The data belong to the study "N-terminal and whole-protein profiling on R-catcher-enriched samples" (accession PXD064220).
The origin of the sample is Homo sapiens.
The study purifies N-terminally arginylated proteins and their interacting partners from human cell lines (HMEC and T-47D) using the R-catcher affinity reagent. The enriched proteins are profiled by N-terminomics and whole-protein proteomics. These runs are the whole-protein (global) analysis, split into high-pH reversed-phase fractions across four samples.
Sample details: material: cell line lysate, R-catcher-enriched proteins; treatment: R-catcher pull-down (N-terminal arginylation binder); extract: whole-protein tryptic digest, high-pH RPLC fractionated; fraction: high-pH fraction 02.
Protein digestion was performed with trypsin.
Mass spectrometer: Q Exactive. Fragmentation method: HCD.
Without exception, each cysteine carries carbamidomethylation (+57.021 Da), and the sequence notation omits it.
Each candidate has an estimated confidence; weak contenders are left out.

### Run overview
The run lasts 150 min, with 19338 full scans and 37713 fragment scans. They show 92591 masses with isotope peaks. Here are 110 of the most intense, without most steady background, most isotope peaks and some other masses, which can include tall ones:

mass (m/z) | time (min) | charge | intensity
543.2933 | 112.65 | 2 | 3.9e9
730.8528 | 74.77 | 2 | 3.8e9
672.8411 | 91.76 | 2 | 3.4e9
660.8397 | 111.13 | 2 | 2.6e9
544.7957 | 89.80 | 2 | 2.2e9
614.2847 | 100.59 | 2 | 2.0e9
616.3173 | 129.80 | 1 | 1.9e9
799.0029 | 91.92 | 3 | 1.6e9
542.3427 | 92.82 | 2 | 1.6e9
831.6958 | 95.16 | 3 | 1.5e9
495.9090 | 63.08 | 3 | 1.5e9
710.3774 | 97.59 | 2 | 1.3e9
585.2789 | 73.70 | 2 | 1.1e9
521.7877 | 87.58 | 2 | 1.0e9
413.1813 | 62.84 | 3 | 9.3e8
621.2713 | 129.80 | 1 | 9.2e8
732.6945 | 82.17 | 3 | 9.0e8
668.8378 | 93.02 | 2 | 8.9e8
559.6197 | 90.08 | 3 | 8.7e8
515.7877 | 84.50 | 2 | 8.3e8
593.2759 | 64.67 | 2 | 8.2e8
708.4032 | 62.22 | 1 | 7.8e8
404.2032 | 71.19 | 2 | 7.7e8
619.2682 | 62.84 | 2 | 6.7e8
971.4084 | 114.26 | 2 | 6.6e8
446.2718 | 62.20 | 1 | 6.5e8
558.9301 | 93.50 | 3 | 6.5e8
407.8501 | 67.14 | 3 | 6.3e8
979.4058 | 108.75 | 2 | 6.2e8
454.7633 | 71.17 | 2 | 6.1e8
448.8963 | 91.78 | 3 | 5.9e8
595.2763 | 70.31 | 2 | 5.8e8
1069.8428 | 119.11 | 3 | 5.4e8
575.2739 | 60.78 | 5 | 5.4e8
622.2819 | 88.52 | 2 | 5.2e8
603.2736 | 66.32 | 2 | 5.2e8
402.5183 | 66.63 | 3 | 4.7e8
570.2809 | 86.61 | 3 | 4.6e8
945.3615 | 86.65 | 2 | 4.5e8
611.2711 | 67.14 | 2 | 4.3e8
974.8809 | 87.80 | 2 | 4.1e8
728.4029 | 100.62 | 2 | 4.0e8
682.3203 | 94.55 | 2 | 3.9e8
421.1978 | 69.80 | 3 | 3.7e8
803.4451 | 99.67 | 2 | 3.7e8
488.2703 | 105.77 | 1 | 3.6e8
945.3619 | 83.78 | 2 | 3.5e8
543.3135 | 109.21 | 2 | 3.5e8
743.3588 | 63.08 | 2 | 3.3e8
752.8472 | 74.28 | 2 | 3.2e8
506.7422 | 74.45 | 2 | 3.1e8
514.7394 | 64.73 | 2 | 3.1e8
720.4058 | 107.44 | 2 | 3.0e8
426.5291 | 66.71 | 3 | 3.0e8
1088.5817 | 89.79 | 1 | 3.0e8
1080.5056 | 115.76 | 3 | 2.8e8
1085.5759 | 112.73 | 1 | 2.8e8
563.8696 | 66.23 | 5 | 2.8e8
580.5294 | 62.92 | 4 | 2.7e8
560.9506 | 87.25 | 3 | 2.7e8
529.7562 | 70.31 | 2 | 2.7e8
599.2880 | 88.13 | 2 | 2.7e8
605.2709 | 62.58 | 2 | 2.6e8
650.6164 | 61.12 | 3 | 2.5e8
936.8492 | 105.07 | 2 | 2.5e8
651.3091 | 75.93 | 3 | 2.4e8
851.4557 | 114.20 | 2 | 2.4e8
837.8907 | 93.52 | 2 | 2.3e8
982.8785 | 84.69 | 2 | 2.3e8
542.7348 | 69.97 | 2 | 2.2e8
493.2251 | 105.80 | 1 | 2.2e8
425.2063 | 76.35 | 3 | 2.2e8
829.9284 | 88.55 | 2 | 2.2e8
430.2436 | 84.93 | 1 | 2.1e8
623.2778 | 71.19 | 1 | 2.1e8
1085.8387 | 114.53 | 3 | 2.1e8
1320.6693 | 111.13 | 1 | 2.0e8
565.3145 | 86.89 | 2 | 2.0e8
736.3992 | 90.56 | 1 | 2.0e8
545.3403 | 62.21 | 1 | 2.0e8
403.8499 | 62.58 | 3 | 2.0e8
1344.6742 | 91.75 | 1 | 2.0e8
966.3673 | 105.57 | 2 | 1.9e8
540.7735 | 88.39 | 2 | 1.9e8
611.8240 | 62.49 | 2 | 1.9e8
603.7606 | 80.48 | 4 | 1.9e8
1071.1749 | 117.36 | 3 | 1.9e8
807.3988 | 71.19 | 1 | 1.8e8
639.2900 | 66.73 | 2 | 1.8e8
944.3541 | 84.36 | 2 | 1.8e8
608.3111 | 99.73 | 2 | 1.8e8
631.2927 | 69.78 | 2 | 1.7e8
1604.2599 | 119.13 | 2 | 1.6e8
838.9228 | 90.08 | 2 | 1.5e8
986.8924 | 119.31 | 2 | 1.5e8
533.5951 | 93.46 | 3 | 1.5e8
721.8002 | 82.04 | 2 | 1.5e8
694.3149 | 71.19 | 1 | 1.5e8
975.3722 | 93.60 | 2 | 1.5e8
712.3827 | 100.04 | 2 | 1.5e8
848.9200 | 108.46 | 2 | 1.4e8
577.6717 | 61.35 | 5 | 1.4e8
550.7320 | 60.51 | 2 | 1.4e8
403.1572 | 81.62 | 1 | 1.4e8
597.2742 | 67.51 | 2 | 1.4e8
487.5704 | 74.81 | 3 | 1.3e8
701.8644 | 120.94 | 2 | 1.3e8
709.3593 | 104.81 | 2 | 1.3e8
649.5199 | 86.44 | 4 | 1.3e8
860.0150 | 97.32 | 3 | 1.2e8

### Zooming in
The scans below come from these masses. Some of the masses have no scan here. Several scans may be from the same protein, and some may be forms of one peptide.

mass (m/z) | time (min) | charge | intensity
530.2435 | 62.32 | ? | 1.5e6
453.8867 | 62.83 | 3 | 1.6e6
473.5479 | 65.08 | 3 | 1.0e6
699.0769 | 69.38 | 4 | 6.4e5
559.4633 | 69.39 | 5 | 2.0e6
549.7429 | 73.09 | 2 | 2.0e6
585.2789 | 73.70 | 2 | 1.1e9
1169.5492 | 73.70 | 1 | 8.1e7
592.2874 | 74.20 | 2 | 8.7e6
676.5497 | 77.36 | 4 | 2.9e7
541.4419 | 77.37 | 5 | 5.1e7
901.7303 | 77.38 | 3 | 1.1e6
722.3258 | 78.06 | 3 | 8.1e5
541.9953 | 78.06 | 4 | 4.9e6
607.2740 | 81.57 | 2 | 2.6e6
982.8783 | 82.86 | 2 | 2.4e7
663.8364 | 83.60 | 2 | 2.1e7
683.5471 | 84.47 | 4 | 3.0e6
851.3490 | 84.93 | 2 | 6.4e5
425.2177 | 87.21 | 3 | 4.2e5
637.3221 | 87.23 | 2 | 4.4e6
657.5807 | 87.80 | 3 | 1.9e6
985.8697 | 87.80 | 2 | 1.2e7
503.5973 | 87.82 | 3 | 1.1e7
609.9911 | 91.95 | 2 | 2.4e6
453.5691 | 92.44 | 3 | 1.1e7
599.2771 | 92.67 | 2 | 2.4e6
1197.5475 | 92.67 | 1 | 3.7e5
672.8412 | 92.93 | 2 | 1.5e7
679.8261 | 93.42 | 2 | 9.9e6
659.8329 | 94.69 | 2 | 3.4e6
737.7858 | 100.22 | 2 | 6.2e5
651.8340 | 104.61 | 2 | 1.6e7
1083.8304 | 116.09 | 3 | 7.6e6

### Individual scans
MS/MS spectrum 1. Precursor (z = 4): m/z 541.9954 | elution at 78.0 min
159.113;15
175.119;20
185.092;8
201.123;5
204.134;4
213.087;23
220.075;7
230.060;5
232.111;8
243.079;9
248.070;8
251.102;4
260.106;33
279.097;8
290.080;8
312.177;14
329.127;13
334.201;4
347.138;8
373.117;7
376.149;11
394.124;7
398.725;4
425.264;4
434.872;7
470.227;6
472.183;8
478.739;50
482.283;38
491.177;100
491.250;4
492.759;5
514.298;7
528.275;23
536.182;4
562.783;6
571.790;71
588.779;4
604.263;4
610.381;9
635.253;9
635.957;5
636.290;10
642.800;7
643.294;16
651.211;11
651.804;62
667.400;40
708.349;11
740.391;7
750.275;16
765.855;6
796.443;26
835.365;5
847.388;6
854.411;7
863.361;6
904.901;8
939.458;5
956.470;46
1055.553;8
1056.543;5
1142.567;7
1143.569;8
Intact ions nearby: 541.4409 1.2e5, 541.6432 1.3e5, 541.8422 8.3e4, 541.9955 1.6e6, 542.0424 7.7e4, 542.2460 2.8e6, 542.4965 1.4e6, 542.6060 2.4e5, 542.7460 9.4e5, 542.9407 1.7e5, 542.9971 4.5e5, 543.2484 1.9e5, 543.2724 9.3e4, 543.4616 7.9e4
Peptide call: VCPDYDLCSVCEGKGLHR
Probability correct: 99%
Other possibilities: nothing close
From: Sequestosome-1 (SQSTM1, Q13501)
Matched peaks:
- 175.119: y1
- 185.092: PD-CO internal
- 204.134: y5+++
- 213.087: PD internal
- 220.075: CS-CO internal
- 230.060: CS-H2O internal
- 232.111: a2
- 248.070: CS internal
- 251.102: DY-CO internal
- 260.106: b2
- 279.097: DY internal
- 290.080: CE internal
- 312.177: y2
- 329.127: CSV-H2O internal
- 334.201: y6++
- 347.138: CSV internal
- 373.117: CPD internal
- 376.149: PDY internal
- 394.124: DYD internal
- 398.725: y7++
- 425.264: y3
- 434.872: y11+++
- 470.227: y8-NH3++
- 472.183: b4
- 478.739: y8++
- 482.283: y4
- 491.177: PDYD internal
- 528.275: y9++
- 536.182: CPDY internal
- 562.783: y10-H2O++
- 571.790: y10++
- 604.263: PDYDL internal
- 610.381: y5
- 635.253: b5
- 635.957: y16+++
- 636.290: y16+++ isotope
- 642.800: y11-H2O++
- 643.294: y11-NH3++
- 651.804: y11++
- 667.400: y6
- 708.349: y12++
- 750.275: b6
- 765.855: y13++
- 796.443: y7
- 835.365: a7
- 847.388: y14++
- 863.361: b7
- 904.901: y15++
- 956.470: y8
- 1142.567: y10
- 1143.569: y10 isotope

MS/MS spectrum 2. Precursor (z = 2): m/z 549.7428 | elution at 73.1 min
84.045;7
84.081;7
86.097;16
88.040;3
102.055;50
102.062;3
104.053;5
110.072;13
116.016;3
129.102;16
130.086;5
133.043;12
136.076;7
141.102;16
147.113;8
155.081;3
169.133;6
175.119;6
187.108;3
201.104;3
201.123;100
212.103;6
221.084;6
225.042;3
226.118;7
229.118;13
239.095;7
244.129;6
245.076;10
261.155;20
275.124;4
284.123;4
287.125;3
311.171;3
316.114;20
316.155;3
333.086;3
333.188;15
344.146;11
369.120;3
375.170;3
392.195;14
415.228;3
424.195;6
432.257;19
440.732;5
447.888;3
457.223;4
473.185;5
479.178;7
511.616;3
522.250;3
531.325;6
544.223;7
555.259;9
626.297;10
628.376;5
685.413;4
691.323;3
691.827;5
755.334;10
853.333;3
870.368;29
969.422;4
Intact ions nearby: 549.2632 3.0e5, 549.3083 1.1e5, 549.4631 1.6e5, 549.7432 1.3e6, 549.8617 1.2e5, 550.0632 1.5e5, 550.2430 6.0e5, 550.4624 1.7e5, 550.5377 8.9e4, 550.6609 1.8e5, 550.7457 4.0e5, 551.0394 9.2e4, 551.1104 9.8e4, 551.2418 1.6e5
Peptide call: no confident match

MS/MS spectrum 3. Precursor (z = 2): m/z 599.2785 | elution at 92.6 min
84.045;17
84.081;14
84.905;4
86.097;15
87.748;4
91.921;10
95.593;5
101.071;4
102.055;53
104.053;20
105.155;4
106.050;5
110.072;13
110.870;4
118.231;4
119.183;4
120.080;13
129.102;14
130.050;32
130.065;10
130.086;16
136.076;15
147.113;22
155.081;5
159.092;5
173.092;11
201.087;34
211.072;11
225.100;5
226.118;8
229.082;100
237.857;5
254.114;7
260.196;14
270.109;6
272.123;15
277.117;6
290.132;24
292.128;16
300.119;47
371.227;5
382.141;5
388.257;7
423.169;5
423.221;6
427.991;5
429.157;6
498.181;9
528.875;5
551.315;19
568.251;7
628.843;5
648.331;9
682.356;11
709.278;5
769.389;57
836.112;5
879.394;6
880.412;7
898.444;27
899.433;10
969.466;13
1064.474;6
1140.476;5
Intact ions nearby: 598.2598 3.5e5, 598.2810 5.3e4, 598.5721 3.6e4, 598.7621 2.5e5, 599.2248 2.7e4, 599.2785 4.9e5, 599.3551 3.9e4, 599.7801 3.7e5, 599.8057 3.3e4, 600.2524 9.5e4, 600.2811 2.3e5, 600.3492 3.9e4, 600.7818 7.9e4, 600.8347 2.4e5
Peptide call: [+27.9949]-AEAESMYQIK
Probability correct: 85%
Other possibilities: nothing close
From: Keratin, type II cytoskeletal 8 (KRT8, P05787) (or a close relative)
Matched peaks:
- 84.045: Imm-E-H2O
- 84.081: Imm-K-NH3
- 86.097: Imm-L/I
- 101.071: Imm-Q
- 102.055: Imm-E
- 104.053: Imm-M
- 129.102: y1-H2O
- 130.086: y1-NH3
- 136.076: Imm-Y
- 147.113: y1
- 201.087: a2
- 211.072: b2-H2O
- 229.082: b2
- 260.196: y2
- 272.123: a3
- 292.128: YQ internal
- 300.119: b3
- 371.227: y3-NH3
- 382.141: SMY internal
- 388.257: y3
- 423.169: MYQ internal
- 429.157: b4
- 498.181: b5-H2O
- 551.315: y4
- 682.356: y5
- 769.389: y6
- 880.412: y7-H2O
- 898.444: y7
- 969.466: y8

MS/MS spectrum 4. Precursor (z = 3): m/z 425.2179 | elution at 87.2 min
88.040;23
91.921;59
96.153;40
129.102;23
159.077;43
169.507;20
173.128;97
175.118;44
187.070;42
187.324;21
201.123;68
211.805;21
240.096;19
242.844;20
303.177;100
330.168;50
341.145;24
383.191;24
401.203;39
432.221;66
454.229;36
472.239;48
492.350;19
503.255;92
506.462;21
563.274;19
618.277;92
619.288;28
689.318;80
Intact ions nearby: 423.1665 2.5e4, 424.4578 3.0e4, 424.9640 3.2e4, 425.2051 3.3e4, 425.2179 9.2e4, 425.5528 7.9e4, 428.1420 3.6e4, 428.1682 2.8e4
Peptide call: SLEAAIADAEQR
Probability correct: 99%
Other possibilities: nothing close
From: Keratin, type II cytoskeletal 8 (KRT8, P05787) (or a close relative)
Matched peaks:
- 88.040: Imm-D
- 159.077: AD-CO internal
- 173.128: a2
- 175.118: y1
- 187.070: AD internal
- 201.123: b2
- 303.177: y2
- 330.168: b3
- 383.191: b4-H2O
- 401.203: b4
- 432.221: y3
- 454.229: b5-H2O
- 472.239: b5
- 503.255: y4
- 618.277: y5
- 689.318: y6

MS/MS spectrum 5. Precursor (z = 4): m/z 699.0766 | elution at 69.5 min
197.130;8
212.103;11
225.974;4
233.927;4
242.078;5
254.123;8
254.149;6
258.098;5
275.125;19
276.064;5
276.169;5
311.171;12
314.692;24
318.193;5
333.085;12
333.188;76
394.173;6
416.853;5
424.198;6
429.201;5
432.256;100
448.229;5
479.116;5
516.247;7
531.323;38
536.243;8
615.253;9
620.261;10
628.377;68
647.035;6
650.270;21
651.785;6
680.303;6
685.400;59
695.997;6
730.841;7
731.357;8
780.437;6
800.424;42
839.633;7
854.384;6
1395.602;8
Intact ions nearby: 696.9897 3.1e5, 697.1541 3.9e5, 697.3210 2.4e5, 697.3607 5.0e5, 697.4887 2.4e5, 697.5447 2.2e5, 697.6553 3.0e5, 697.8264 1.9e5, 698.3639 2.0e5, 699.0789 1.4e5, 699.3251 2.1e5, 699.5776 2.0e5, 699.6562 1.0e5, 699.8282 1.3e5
Peptide call: QEAPRNM[+15.9949]VHPNVICDGCNGPVVGTR
Probability correct: 85%
Other possibilities: nothing close
From: Sequestosome-1 (SQSTM1, Q13501)
Matched peaks:
- 197.130: PV internal
- 212.103: PN internal
- 254.149: GPV internal
- 276.064: CD internal
- 276.169: y2
- 311.171: PNV internal
- 314.692: y6++
- 333.085: CDG internal
- 333.188: y3
- 432.256: y4
- 448.229: VHPN internal
- 531.323: y5
- 628.377: y6
- 685.400: y7

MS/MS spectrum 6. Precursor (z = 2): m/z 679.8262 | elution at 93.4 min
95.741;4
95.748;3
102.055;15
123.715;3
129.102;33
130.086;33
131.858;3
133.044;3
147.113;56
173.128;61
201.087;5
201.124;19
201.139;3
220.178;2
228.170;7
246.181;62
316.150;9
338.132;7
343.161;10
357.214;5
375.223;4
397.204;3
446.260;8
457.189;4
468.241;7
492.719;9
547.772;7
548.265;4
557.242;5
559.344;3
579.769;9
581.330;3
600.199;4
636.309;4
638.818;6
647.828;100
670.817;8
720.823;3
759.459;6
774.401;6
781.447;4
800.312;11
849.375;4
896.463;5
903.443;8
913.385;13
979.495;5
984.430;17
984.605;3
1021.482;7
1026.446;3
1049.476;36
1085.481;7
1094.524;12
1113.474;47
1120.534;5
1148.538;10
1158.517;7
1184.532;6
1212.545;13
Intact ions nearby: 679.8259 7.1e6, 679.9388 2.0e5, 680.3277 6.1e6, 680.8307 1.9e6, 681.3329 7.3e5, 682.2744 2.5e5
Peptide call: SLDM[+15.9949]DSIIAEVK + a sodium ion in place of a proton (+21.982 Da) (site open)
Probability correct: 90%
Other possibilities: nothing close
From: Keratin, type II cytoskeletal 8 (KRT8, P05787) (or a close relative)
Matched peaks:
- 102.055: Imm-E
- 129.102: y1-H2O
- 130.086: y1-NH3
- 147.113: y1
- 173.128: a2
- 201.087: AE internal
- 201.124: b2
- 228.170: y2-H2O
- 246.181: y2
- 316.150: b3
- 338.132: D[+21.9819]SI internal
- 357.214: y3-H2O
- 375.223: y3
- 446.260: y4
- 547.772: y10-CH4SO++
- 559.344: y5
- 579.769: y10++
- 600.199: b5
- 636.309: y11++
- 647.828: precursor-CH4SO++
- 670.817: precursor-H2O++
- 759.459: y7
- 800.312: b7
- 896.463: y8
- 913.385: b8
- 984.430: b9
- 1049.476: b10-CH4SO
- 1085.481: a10
- 1113.474: b10
- 1148.538: b11-CH4SO
- 1212.545: b11

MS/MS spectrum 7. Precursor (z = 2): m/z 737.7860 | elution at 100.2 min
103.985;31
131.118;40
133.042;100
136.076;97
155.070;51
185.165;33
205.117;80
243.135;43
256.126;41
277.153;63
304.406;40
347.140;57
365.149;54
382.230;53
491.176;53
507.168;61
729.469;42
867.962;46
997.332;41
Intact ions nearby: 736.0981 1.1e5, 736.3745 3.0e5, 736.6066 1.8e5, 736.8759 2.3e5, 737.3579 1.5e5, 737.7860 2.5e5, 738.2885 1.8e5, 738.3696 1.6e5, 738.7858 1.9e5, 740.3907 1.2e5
Peptide call: CSVCPDYDLCSV
Probability correct: 90%
Other possibilities: nothing close
From: Sequestosome-1 (SQSTM1, Q13501)
Matched peaks:
- 133.042: a1
- 136.076: Imm-Y
- 205.117: y2
- 347.140: b3
- 365.149: y3
- 491.176: PDYD internal
- 507.168: b4
- 997.332: b8

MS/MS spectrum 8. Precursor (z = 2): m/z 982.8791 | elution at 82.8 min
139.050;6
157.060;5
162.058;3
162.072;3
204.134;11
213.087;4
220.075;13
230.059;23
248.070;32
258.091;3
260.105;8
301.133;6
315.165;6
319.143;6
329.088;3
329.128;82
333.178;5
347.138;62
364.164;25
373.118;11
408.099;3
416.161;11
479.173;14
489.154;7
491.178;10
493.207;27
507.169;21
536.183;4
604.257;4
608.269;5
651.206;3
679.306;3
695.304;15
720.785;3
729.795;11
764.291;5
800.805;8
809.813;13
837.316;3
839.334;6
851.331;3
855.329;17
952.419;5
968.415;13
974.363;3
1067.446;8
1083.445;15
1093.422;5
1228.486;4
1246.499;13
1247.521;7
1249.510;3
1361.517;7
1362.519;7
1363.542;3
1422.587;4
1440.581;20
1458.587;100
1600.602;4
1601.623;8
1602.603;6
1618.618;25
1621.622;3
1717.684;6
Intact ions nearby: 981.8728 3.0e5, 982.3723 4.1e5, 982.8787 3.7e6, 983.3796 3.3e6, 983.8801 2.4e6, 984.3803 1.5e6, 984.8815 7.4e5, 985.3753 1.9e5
Peptide call: unidentified

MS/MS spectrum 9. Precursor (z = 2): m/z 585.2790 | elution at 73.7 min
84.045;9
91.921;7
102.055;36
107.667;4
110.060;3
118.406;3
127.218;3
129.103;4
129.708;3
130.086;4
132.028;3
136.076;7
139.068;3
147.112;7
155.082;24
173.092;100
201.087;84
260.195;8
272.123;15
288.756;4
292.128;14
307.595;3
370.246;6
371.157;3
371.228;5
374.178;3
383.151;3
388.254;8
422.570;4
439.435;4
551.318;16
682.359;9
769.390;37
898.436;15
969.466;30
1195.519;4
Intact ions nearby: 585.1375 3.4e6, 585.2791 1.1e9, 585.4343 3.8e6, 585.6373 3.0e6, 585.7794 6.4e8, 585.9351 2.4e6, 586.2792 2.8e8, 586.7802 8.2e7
Compared with scan 3, this peptide measures about 28.00 Da lighter. The peaks in common include scan 3's y1, y2, y3, y4, y5, y6, y7 and y8. Moved by the same mass: that scan's b2 to 201.087, b3 to 272.123.
Peptide call: AEAESMYQIK
Probability correct: 99%
Other possibilities: nothing close
From: Keratin, type II cytoskeletal 8 (KRT8, P05787) (or a close relative)
Matched peaks:
- 84.045: Imm-E-H2O
- 102.055: Imm-E
- 129.103: y1-H2O
- 130.086: y1-NH3
- 136.076: Imm-Y
- 147.112: y1
- 173.092: a2
- 201.087: b2
- 260.195: y2
- 272.123: b3
- 292.128: YQ internal
- 370.246: y3-H2O
- 371.228: y3-NH3
- 383.151: b4-H2O
- 388.254: y3
- 551.318: y4
- 682.359: y5
- 769.390: y6
- 898.436: y7
- 969.466: y8

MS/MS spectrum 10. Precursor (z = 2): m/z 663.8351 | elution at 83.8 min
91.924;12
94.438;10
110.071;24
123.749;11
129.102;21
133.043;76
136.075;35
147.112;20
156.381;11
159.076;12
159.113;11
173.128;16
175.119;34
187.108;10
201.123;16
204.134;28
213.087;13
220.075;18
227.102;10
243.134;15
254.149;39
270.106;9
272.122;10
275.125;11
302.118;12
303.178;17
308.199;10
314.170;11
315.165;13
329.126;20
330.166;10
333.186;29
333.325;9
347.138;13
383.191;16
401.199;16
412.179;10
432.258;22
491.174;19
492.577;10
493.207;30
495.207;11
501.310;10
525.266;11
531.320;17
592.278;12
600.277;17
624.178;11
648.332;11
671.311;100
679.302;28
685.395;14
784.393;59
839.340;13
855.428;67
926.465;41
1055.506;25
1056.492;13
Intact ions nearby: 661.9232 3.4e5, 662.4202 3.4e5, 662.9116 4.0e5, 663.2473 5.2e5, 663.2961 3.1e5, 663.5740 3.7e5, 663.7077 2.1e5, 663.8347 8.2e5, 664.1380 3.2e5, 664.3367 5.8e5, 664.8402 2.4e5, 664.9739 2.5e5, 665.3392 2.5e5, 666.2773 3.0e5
Against scan 4, the neutral mass is about 53.02 Da heavier. Recurring here: that scan's y1 and y2. Shifted by that mass: scan 4's y5 to 671.311 (y6 here).
Peptide call: ASLEAAIAD[-18.0106]AEQR
Probability correct: 65%
Other possibilities: ASLEAAIADAE[-18.0106]QR (20%)
From: Keratin, type II cytoskeletal 8 (KRT8, P05787) (or a close relative)
Matched peaks (first sequence):
- 159.076: b2
- 175.119: y1
- 254.149: b3-H2O
- 272.122: EAA internal
- 303.178: y2
- 314.170: LEA internal
- 330.166: SLE internal
- 383.191: b4-H2O
- 401.199: b4
- 525.266: b6-H2O
- 600.277: y5
- 671.311: y6
- 784.393: y7
- 855.428: y8
- 926.465: y9
- 1055.506: y10

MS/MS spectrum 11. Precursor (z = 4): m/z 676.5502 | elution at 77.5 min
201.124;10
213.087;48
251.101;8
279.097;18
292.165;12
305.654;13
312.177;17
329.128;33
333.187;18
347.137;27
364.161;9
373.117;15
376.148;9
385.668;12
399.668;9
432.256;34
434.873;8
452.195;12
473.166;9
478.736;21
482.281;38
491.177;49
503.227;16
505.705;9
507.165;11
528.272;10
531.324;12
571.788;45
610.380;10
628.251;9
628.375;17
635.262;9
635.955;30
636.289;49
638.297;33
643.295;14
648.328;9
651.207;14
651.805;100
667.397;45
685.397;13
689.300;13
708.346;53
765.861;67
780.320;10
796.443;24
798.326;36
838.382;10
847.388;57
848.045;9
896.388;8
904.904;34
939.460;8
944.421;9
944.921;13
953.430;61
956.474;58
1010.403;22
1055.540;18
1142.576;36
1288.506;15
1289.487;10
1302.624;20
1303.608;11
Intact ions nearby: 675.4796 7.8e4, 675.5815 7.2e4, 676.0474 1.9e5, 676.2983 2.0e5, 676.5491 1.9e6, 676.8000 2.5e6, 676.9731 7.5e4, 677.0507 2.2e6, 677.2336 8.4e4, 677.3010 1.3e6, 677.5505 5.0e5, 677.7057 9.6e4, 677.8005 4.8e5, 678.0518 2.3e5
Relative to scan 1, the neutral mass is about 538.22 Da heavier. Shared peaks include scan 1's y10++, y11++, y11+++, y12++, y13++, y14++, y15++ and y16+++. Moved by the same mass: scan 1's b2 to 798.326 (b6 here), b4 to 1010.403 (b8 here), b6 to 1288.506 (b10 here).
Peptide call: YKCSVCPDYDLCSVCEGKGLHR
Probability correct: 99%
Other possibilities: nothing close
From: Sequestosome-1 (SQSTM1, Q13501)
Matched peaks:
- 213.087: PD internal
- 251.101: DY-CO internal
- 279.097: DY internal
- 292.165: b2
- 312.177: y2
- 329.128: CSV-H2O internal
- 347.137: CSV internal
- 373.117: CPD internal
- 376.148: PDY internal
- 399.668: b6++
- 434.873: y11+++
- 452.195: b3
- 478.736: y8++
- 482.281: y4
- 491.177: PDYD internal
- 505.705: b8++
- 507.165: CSVC internal
- 528.272: y9++
- 571.788: y10++
- 610.380: y5
- 635.955: y16+++
- 636.289: y16+++ isotope
- 638.297: b5
- 643.295: y11-NH3++
- 651.805: y11++
- 667.397: y6
- 689.300: y17+++
- 708.346: y12++
- 765.861: y13++
- 780.320: b6-H2O
- 796.443: y7
- 798.326: b6
- 838.382: y14-H2O++
- 847.388: y14++
- 896.388: y15-NH3++
- 904.904: y15++
- 944.421: y16-H2O++
- 944.921: y16-NH3++
- 953.430: y16++
- 956.474: y8
- 1010.403: b8
- 1055.540: y9
- 1142.576: y10
- 1288.506: b10

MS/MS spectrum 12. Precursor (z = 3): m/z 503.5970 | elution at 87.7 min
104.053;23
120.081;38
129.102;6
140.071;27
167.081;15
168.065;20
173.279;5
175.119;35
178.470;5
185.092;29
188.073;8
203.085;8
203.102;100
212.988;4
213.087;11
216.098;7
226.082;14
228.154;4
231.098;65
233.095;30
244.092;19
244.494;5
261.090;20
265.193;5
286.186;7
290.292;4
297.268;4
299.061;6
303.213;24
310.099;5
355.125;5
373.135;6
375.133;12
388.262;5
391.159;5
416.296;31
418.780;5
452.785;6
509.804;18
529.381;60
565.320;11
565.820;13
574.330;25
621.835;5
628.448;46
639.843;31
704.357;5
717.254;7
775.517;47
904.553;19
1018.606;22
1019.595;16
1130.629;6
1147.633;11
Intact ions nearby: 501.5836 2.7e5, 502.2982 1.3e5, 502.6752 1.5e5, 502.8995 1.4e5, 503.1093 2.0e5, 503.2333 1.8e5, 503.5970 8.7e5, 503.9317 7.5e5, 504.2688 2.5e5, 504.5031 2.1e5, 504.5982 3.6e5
Peptide call: no confident match

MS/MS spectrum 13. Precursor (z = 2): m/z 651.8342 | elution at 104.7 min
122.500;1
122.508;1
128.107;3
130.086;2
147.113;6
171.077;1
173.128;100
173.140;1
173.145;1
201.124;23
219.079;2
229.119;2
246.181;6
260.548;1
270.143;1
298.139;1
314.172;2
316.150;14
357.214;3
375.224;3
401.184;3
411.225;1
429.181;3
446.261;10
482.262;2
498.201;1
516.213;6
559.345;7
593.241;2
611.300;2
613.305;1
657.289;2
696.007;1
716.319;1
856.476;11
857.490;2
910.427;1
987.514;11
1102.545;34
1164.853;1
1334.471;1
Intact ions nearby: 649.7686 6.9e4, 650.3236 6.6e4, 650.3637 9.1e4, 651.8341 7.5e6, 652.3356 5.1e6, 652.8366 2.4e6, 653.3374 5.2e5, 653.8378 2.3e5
Against scan 6, the neutral mass is about 55.98 Da lighter. The peaks in common include scan 6's b2, b3, y1, y2, y3, y4 and y5.
Peptide call: SLDMD[-18.0106]SIIAEVK
Probability correct: 70%
Other possibilities: SLDMDS[-18.0106]IIAEVK (15%)
From: Keratin, type II cytoskeletal 8 (KRT8, P05787) (or a close relative)
Matched peaks (first sequence):
- 130.086: y1-NH3
- 147.113: y1
- 173.128: a2
- 201.124: b2
- 229.119: LD internal
- 246.181: y2
- 298.139: b3-H2O
- 314.172: IAE internal
- 316.150: b3
- 357.214: y3-H2O
- 375.224: y3
- 411.225: D[-18.0106]SII internal
- 429.181: b4-H2O
- 446.261: y4
- 559.345: y5
- 856.476: y8
- 910.427: b9-H2O
- 987.514: y9
- 1102.545: y10

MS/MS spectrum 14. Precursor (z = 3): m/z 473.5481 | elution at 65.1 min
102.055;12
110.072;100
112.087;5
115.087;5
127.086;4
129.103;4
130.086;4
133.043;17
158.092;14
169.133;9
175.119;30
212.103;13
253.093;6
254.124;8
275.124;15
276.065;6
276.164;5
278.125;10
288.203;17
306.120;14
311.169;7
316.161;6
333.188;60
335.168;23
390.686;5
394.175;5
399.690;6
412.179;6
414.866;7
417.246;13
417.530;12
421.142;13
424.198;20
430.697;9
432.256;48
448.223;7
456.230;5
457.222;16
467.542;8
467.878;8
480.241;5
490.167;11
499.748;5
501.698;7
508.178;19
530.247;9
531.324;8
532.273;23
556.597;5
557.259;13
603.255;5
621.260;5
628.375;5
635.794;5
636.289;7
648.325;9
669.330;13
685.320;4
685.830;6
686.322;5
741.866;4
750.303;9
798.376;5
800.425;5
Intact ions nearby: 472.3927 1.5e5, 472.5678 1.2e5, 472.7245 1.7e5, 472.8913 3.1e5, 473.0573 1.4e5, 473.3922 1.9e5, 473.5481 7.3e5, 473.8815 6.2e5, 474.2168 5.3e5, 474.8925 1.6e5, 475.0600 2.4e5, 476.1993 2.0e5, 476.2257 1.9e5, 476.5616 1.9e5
Peptide call: [-17.0265]-QGHDSLEHDELR
Probability correct: 99%
Other possibilities: nothing close
From: Transcription initiation factor TFIID subunit 7 (TAF7, Q15545)
Matched peaks:
- 102.055: Imm-E
- 110.072: Imm-H
- 112.087: Imm-R-NH3
- 158.092: y1-NH3
- 175.119: y1
- 253.093: HD internal
- 278.125: a3
- 288.203: y2
- 306.120: b3
- 335.168: y5++
- 390.686: y6-H2O++
- 399.690: y6++
- 417.246: y3
- 417.530: y10+++
- 421.142: b4
- 456.230: y7++
- 467.542: precursor-H2O+++
- 467.878: precursor-H2O+++ isotope
- 490.167: b5-H2O
- 499.748: y8++
- 501.698: b9++
- 508.178: b5
- 532.273: y4
- 557.259: y9++
- 603.255: b6-H2O
- 621.260: b6
- 669.330: y5
- 750.303: b7
- 798.376: y6

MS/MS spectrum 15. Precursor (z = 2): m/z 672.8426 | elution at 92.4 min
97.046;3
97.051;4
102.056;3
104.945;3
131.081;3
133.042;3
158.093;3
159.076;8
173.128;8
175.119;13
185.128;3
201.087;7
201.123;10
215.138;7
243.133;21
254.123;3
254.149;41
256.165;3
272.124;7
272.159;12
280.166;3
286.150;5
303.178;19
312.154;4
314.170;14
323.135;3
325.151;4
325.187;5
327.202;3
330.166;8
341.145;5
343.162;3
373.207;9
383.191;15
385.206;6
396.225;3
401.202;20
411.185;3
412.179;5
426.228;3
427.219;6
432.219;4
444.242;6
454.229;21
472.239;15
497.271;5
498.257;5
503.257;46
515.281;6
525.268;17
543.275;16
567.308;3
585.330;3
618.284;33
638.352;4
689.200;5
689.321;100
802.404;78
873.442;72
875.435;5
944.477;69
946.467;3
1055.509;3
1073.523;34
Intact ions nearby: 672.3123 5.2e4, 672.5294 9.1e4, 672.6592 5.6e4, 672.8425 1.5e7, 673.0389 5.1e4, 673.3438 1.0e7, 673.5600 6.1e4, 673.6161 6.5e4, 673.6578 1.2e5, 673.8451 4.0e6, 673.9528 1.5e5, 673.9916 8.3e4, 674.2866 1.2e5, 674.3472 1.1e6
Against scan 4, the neutral mass is about 71.04 Da heavier. The peaks in common include scan 4's y1, y2, y3, y4, y5 and y6. Moved by the same mass: scan 4's b2 to 272.159 (b3 here), b3 to 401.202 (b4 here), b4 to 472.239 (b5 here), b5 to 543.275 (b6 here).
Peptide call: ASLEAAIADAEQR
Probability correct: 99%
Other possibilities: nothing close
From: Keratin, type II cytoskeletal 8 (KRT8, P05787) (or a close relative)
Matched peaks:
- 102.056: Imm-E
- 131.081: a2
- 158.093: y1-NH3
- 159.076: b2
- 173.128: SL-CO internal
- 175.119: y1
- 185.128: AI internal
- 201.087: EA internal
- 201.123: SL internal
- 215.138: LE-CO internal
- 243.133: LE internal
- 254.149: b3-H2O
- 256.165: AAI internal
- 272.124: EAA internal
- 272.159: b3
- 286.150: y2-NH3
- 303.178: y2
- 312.154: SLE-H2O internal
- 314.170: LEA internal
- 327.202: AAIA internal
- 330.166: SLE internal
- 373.207: a4
- 383.191: b4-H2O
- 385.206: LEAA internal
- 401.202: b4
- 432.219: y3
- 444.242: a5
- 454.229: b5-H2O
- 472.239: b5
- 503.257: y4
- 515.281: a6
- 525.268: b6-H2O
- 543.275: b6
- 618.284: y5
- 638.352: b7-H2O
- 689.321: y6
- 802.404: y7
- 873.442: y8
- 944.477: y9
- 1055.509: y10-H2O
- 1073.523: y10

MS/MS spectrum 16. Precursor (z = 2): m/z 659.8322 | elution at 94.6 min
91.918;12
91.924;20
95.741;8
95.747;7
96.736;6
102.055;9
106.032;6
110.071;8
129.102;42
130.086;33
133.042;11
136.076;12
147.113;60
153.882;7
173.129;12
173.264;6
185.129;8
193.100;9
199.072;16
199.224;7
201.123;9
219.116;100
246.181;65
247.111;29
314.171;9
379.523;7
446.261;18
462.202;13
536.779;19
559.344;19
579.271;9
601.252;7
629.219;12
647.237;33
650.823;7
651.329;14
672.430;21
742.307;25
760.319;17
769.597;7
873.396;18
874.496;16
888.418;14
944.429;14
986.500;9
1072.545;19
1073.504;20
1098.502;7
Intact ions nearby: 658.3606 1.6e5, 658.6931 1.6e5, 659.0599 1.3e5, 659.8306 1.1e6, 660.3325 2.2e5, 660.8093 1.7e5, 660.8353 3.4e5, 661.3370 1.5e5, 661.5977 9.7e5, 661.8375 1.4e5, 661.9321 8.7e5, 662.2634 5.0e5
Compared with scan 6, this peptide measures about 39.99 Da lighter. Recurring here: that scan's b2, y1, y2, y4 and y5. Shifted by that mass: scan 6's b7 to 760.319, b8 to 873.396, b9 to 944.429.
Peptide call: SLD[-18.0106]M[+15.9949]DSIIAEVK
Probability correct: 80%
Other possibilities: SLDM[+15.9949]D[-18.0106]SIIAEVK (5%)
From: Keratin, type II cytoskeletal 8 (KRT8, P05787) (or a close relative)
Matched peaks (first sequence):
- 102.055: Imm-E
- 129.102: y1-H2O
- 130.086: y1-NH3
- 147.113: y1
- 173.129: a2
- 185.129: IA internal
- 201.123: b2
- 246.181: y2
- 314.171: IAE internal
- 446.261: y4
- 559.344: y5
- 629.219: b6-H2O
- 647.237: b6
- 650.823: precursor-H2O++
- 672.430: y6
- 742.307: b7-H2O
- 760.319: b7
- 873.396: b8
- 874.496: y8
- 944.429: b9

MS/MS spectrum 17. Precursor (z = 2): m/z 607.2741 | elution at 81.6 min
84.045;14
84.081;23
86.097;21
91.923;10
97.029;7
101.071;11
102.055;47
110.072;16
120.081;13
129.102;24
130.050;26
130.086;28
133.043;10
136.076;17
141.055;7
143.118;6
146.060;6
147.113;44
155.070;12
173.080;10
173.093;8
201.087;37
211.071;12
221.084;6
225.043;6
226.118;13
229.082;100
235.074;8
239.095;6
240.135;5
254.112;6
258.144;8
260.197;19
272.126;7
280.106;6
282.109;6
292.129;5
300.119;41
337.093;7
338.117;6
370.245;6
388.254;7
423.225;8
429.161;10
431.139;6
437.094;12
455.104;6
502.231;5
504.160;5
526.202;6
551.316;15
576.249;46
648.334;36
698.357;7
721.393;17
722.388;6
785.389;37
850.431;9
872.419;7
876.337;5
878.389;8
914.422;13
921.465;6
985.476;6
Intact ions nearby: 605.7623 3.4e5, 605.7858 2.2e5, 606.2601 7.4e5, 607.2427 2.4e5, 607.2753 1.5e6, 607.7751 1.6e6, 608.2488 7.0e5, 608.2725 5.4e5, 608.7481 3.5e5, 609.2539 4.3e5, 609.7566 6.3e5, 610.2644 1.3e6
Compared with scan 3, the neutral mass is about 15.99 Da heavier. The peaks in common include scan 3's b2, b3, b4, y1, y2, y3 and y4. Shifted by that mass: scan 3's y5 to 698.357, y6 to 785.389, y7 to 914.422, y8 to 985.476.
Peptide call: [+27.9949]-AEAESM[+15.9949]YQIK
Probability correct: 80%
Other possibilities: nothing close
From: Keratin, type II cytoskeletal 8 (KRT8, P05787) (or a close relative), if the peptide is right
Matched peaks:
- 84.045: Imm-E-H2O
- 84.081: Imm-K-NH3
- 86.097: Imm-L/I
- 101.071: Imm-Q
- 102.055: Imm-E
- 129.102: y1-H2O
- 130.086: y1-NH3
- 136.076: Imm-Y
- 147.113: y1
- 201.087: a2
- 211.071: b2-H2O
- 229.082: b2
- 235.074: SM[+15.9949] internal
- 260.197: y2
- 272.126: a3
- 282.109: b3-H2O
- 292.129: YQ internal
- 300.119: b3
- 370.245: y3-H2O
- 388.254: y3
- 429.161: b4
- 551.316: y4
- 698.357: y5
- 785.389: y6
- 850.431: y7-CH4SO
- 914.422: y7
- 921.465: y8-CH4SO
- 985.476: y8

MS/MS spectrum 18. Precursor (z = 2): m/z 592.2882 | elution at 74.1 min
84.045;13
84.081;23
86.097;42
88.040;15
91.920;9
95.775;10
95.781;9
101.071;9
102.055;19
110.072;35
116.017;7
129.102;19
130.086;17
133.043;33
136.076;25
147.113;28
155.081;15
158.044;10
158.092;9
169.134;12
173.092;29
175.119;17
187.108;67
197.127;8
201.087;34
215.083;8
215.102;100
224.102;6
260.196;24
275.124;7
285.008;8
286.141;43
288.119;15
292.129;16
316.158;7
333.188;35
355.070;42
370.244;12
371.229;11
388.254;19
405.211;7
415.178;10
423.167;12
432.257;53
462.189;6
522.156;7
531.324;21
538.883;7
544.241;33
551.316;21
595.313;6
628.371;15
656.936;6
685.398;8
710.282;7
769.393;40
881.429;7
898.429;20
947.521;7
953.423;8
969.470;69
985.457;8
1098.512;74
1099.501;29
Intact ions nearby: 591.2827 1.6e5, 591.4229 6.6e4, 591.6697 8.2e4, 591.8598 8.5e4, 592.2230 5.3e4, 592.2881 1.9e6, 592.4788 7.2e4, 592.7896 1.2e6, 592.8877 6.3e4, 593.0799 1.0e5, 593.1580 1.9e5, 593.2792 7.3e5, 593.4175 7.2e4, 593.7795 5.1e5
Relative to scan 9, the neutral mass is about 14.02 Da heavier. The peaks in common include scan 9's y1, y2, y3, y4, y6, y7 and y8. Shifted by that mass: that scan's b2 to 215.102, b3 to 286.141.
Peptide call: AE[+14.0157]AESMYQIK
Probability correct: 85%
Other possibilities: nothing close
From: Keratin, type II cytoskeletal 8 (KRT8, P05787) (or a close relative)
Matched peaks:
- 84.045: Imm-E-H2O
- 84.081: Imm-K-NH3
- 86.097: Imm-L/I
- 101.071: Imm-Q
- 102.055: Imm-E
- 129.102: y1-H2O
- 130.086: y1-NH3
- 136.076: Imm-Y
- 147.113: y1
- 187.108: a2
- 215.102: b2
- 260.196: y2
- 286.141: b3
- 288.119: AES internal
- 370.244: y3-H2O
- 371.229: y3-NH3
- 388.254: y3
- 405.211: YQI internal
- 415.178: b4
- 423.167: MYQ internal
- 551.316: y4
- 769.393: y6
- 898.429: y7
- 969.470: y8

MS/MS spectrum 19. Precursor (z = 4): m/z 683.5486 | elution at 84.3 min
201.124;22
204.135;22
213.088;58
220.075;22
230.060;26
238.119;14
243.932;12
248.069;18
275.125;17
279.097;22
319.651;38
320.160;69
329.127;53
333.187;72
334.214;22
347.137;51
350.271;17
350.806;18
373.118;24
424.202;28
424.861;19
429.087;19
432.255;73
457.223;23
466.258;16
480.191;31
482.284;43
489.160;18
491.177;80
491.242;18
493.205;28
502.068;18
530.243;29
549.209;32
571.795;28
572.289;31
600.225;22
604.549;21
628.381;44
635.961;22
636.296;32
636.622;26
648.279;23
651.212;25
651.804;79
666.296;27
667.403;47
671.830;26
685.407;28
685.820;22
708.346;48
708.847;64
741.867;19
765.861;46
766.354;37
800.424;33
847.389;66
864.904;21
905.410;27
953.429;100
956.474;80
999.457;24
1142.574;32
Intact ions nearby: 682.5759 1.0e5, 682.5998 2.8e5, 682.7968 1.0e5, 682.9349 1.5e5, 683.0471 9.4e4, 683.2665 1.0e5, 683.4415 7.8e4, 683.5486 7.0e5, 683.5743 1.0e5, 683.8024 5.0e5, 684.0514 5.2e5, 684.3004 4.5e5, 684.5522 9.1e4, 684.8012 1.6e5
Compared with scan 11, this peptide measures about 27.99 Da heavier. The peaks in common include that scan's y10, y10++, y11++, y12++, y13++, y14++, y16++ and y16+++. Shifted by that mass: scan 11's b2 to 320.160, b3 to 480.191, b5 to 666.296.
Peptide call: [+27.9949]-YKCSVCPDYDLCSVCEGKGLHR
Probability correct: 70%
Other possibilities: YK[+27.9949]CSVCPDYDLCSVCEGKGLHR (15%)
From: Sequestosome-1 (SQSTM1, Q13501)
Matched peaks (first sequence):
- 204.135: y5+++
- 320.160: b2
- 329.127: CSV-H2O internal
- 347.137: CSV internal
- 373.118: CPD internal
- 480.191: b3
- 482.284: y4
- 491.177: PDYD internal
- 549.209: b4-H2O
- 571.795: y10++
- 635.961: y16+++
- 636.296: y16+++ isotope
- 648.279: b5-H2O
- 651.804: y11++
- 666.296: b5
- 667.403: y6
- 708.346: y12++
- 708.847: y12++ isotope
- 765.861: y13++
- 847.389: y14++
- 953.429: y16++
- 956.474: y8
- 1142.574: y10

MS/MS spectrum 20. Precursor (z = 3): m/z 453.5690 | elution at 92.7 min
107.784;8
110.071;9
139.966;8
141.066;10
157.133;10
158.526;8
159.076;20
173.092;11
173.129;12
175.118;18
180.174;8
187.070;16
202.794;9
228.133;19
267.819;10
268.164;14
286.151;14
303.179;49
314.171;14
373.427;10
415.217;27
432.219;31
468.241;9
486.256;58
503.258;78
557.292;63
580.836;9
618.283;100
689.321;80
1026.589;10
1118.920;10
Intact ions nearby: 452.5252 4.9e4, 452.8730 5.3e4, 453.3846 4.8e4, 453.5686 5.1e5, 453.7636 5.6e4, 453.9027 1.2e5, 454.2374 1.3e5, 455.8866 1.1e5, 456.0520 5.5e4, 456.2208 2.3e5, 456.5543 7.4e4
Compared with scan 15, the neutral mass is about 14.01 Da heavier. Shared peaks include scan 15's b2, y1, y2, y3, y4, y5 and y6. Shifted by that mass: scan 15's b4 to 415.217, b5 to 486.256, b6 to 557.292.
Peptide call: ASLE[+14.0157]AAIADAEQR
Probability correct: 65%
Other possibilities: nothing close
From: Keratin, type II cytoskeletal 8 (KRT8, P05787) (or a close relative), if the peptide is right
Matched peaks:
- 141.066: b2-H2O
- 159.076: b2
- 175.118: y1
- 187.070: AD internal
- 286.151: y2-NH3
- 303.179: y2
- 415.217: b4
- 432.219: y3
- 468.241: b5-H2O
- 486.256: b5
- 503.258: y4
- 557.292: b6
- 618.283: y5
- 689.321: y6

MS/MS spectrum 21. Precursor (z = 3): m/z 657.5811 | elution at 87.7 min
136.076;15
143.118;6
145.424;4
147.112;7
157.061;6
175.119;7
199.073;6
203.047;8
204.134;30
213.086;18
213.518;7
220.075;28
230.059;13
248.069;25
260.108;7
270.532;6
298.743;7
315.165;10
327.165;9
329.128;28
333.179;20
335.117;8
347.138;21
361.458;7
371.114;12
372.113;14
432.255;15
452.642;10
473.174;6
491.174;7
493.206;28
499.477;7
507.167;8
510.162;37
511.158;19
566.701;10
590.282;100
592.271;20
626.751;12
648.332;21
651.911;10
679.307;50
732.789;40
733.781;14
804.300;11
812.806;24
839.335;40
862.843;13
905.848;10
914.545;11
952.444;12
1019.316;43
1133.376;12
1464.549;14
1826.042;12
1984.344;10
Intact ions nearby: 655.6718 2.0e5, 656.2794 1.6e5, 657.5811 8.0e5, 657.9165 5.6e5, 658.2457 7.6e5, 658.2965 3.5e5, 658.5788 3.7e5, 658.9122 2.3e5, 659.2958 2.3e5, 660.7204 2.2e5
Peptide call: CSVCPDYDLCSVCEGK and a sodium ion in place of a proton (+21.982 Da), position not fixed by the fragments
Probability correct: 90%
Other possibilities: nothing close
From: Sequestosome-1 (SQSTM1, Q13501)
Matched peaks:
- 136.076: Imm-Y
- 147.112: y1
- 204.134: y2
- 220.075: a2
- 230.059: b2-H2O
- 248.069: b2
- 260.108: VC internal
- 315.165: y3-H2O
- 329.128: b3-H2O
- 333.179: y3
- 347.138: b3
- 493.206: y4
- 507.167: b4
- 592.271: y5
- 651.911: precursor-NH3+++
- 679.307: y6
- 732.789: y12++
- 812.806: y13++
- 839.335: y7
- 905.848: y15++
- 1019.316: b8

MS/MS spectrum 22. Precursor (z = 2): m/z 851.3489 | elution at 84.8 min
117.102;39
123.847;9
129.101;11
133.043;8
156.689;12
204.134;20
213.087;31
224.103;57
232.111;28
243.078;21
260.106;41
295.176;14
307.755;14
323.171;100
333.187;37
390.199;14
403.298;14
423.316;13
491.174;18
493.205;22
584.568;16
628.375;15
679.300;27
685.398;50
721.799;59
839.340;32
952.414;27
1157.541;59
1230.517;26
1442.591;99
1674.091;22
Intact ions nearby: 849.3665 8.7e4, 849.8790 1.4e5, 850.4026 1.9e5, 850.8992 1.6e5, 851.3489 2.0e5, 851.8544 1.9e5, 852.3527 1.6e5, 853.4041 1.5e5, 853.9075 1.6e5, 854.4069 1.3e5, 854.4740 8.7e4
Against scan 1, the neutral mass is about 463.27 Da lighter. The peaks in common include scan 1's b2. Shifted by that mass: scan 1's y6 to 204.134 (y2 here), y8 to 493.205 (y4 here), y10 to 679.300 (y6 here).
Peptide call: VCPDYDLCSVCEGK
Probability correct: 99%
Other possibilities: nothing close
From: Sequestosome-1 (SQSTM1, Q13501)
Matched peaks:
- 129.101: y1-H2O
- 133.043: Imm-C(cam)
- 204.134: y2
- 232.111: a2
- 260.106: b2
- 491.174: PDYD internal
- 493.205: y4
- 679.300: y6
- 721.799: y12++
- 839.340: y7
- 952.414: y8
- 1230.517: y10
- 1442.591: y12

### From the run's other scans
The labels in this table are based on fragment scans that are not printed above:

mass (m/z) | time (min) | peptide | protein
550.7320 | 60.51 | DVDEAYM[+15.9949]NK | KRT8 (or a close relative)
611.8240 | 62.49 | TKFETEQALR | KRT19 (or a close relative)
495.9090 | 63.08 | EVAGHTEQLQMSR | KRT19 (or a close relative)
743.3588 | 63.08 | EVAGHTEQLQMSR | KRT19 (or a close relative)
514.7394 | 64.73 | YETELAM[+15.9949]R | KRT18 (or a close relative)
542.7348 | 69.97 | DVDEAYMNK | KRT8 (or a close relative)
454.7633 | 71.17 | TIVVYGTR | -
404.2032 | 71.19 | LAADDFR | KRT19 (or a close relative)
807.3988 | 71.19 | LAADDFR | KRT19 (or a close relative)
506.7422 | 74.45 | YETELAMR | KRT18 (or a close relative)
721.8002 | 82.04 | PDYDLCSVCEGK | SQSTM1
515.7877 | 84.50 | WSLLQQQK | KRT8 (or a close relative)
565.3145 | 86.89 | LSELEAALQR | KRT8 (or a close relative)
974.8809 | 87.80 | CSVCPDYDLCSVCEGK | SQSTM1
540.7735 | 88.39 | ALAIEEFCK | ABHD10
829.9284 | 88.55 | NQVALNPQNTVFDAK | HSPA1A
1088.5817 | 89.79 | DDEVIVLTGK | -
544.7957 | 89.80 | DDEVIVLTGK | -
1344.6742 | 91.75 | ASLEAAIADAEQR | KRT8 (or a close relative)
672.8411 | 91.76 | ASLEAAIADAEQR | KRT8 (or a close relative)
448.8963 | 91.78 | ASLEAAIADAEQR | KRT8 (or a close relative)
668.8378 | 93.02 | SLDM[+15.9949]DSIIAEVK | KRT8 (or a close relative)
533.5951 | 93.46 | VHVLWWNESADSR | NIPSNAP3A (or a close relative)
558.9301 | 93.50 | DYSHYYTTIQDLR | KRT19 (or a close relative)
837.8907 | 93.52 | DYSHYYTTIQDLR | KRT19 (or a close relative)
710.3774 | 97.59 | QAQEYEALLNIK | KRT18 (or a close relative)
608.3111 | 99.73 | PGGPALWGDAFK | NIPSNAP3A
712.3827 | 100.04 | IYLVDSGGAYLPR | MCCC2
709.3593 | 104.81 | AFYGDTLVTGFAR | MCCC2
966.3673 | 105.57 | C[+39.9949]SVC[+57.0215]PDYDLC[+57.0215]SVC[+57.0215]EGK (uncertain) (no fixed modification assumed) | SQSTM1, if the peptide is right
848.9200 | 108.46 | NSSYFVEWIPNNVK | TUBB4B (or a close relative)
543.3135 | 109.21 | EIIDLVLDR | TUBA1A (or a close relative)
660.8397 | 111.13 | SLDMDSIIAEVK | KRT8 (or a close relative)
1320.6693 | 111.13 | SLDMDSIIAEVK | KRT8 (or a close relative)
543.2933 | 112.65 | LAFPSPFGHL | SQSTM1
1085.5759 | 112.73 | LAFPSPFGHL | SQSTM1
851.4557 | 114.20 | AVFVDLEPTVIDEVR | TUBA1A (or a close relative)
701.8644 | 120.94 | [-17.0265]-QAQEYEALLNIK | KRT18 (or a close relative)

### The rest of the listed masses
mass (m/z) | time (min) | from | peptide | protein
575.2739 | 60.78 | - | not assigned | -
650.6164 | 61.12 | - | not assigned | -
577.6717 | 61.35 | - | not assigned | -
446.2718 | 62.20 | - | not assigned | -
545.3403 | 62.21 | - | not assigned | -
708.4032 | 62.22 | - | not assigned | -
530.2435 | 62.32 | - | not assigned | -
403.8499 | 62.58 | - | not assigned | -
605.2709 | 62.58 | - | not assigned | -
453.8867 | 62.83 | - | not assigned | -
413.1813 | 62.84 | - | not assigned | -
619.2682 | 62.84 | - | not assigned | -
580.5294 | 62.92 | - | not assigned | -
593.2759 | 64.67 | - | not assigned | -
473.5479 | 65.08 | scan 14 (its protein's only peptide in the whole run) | [-17.0265]-QGHDSLEHDELR | TAF7 (rests on one peptide)
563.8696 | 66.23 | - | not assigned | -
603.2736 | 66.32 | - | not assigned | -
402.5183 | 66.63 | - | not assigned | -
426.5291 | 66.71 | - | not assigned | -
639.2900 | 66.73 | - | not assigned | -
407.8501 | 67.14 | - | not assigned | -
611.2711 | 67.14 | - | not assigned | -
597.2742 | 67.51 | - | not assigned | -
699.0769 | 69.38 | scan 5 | QEAPRNM[+15.9949]VHPNVICDGCNGPVVGTR | SQSTM1
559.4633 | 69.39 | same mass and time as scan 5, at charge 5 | QEAPRNM[+15.9949]VHPNVICDGCNGPVVGTR | SQSTM1
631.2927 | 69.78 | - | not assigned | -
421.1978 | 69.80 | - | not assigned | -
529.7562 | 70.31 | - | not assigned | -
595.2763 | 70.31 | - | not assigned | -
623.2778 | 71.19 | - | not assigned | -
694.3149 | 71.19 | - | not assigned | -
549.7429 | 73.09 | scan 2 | not assigned | -
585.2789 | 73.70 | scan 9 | AEAESMYQIK | KRT8 (or a close relative)
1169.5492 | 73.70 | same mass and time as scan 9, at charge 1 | AEAESMYQIK | KRT8 (or a close relative)
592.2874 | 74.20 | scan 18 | AE[+14.0157]AESMYQIK | KRT8 (or a close relative)
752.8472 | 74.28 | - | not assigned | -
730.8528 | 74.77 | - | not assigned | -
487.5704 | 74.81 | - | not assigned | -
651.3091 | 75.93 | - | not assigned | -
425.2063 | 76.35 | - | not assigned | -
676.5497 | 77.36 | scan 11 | YKCSVCPDYDLCSVCEGKGLHR | SQSTM1
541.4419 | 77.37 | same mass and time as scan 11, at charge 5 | YKCSVCPDYDLCSVCEGKGLHR | SQSTM1
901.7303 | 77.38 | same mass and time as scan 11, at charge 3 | YKCSVCPDYDLCSVCEGKGLHR | SQSTM1
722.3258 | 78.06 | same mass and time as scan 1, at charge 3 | VCPDYDLCSVCEGKGLHR | SQSTM1
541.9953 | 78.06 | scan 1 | VCPDYDLCSVCEGKGLHR | SQSTM1
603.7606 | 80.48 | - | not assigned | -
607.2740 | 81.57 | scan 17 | [+27.9949]-AEAESM[+15.9949]YQIK (uncertain) | KRT8 (or a close relative), if the peptide is right
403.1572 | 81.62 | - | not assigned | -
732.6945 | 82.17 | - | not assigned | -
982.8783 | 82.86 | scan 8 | not assigned | -
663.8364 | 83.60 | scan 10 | ASLEAAIAD[-18.0106]AEQR (site uncertain) | KRT8 (or a close relative)
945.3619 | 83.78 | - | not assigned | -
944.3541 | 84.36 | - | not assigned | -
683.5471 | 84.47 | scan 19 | [+27.9949]-YKCSVCPDYDLCSVCEGKGLHR (site uncertain) | SQSTM1
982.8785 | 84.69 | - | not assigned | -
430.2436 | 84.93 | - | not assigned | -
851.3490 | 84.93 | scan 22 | VCPDYDLCSVCEGK | SQSTM1
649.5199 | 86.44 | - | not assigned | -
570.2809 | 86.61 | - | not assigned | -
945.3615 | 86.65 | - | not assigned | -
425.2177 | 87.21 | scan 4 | SLEAAIADAEQR | KRT8 (or a close relative)
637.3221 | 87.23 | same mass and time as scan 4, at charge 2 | SLEAAIADAEQR | KRT8 (or a close relative)
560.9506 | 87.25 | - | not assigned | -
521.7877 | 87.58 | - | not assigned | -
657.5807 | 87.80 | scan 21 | CSVCPDYDLCSVCEGK with a sodium ion in place of a proton (+21.982 Da) (unlocalised) | SQSTM1
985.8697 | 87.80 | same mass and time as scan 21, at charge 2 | CSVCPDYDLCSVCEGK plus a sodium ion in place of a proton (+21.982 Da), site not determined | SQSTM1
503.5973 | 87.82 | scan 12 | not assigned | -
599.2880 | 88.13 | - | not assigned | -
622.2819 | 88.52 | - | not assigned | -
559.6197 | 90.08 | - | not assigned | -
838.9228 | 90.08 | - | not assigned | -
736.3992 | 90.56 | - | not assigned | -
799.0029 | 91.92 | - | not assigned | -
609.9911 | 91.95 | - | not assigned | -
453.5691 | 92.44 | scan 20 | ASLE[+14.0157]AAIADAEQR (uncertain) | KRT8 (or a close relative), if the peptide is right
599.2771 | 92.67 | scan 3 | [+27.9949]-AEAESMYQIK | KRT8 (or a close relative)
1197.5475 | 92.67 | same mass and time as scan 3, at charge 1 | [+27.9949]-AEAESMYQIK | KRT8 (or a close relative)
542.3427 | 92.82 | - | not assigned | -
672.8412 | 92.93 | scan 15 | ASLEAAIADAEQR | KRT8 (or a close relative)
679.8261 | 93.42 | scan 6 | SLDM[+15.9949]DSIIAEVK with a sodium ion in place of a proton (+21.982 Da) (unlocalised) | KRT8 (or a close relative)
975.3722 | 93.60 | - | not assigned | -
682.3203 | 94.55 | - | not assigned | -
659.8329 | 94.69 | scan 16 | SLD[-18.0106]M[+15.9949]DSIIAEVK (site uncertain) | KRT8 (or a close relative)
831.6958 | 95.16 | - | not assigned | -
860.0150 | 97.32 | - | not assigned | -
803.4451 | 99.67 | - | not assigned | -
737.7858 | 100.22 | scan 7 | CSVCPDYDLCSV | SQSTM1
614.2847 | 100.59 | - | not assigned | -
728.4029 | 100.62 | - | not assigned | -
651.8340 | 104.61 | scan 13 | SLDMD[-18.0106]SIIAEVK (site uncertain) | KRT8 (or a close relative)
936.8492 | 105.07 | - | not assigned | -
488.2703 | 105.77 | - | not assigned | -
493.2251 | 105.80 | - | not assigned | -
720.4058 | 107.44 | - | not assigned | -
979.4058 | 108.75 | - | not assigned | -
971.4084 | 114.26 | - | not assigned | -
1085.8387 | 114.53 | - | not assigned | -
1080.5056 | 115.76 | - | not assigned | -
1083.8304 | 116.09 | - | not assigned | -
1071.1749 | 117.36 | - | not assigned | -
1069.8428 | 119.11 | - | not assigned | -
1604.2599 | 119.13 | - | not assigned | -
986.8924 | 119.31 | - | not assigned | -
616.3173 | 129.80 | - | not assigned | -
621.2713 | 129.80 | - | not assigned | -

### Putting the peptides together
- Scans 1, 5, 7, 11, 19, 21 and 22: 6 peptides of Sequestosome-1 (SQSTM1, Q13501). These scans cover residues 115-161 of its 440 residues.
- Scans 3, 4, 6, 9, 10, 13, 15, 16 and 18: 4 peptides of Keratin, type II cytoskeletal 8 (KRT8, P05787). These scans cover residues 253-264, 276-285 and 329-341 of its 483 residues. Scans 17 and 20 may belong here too.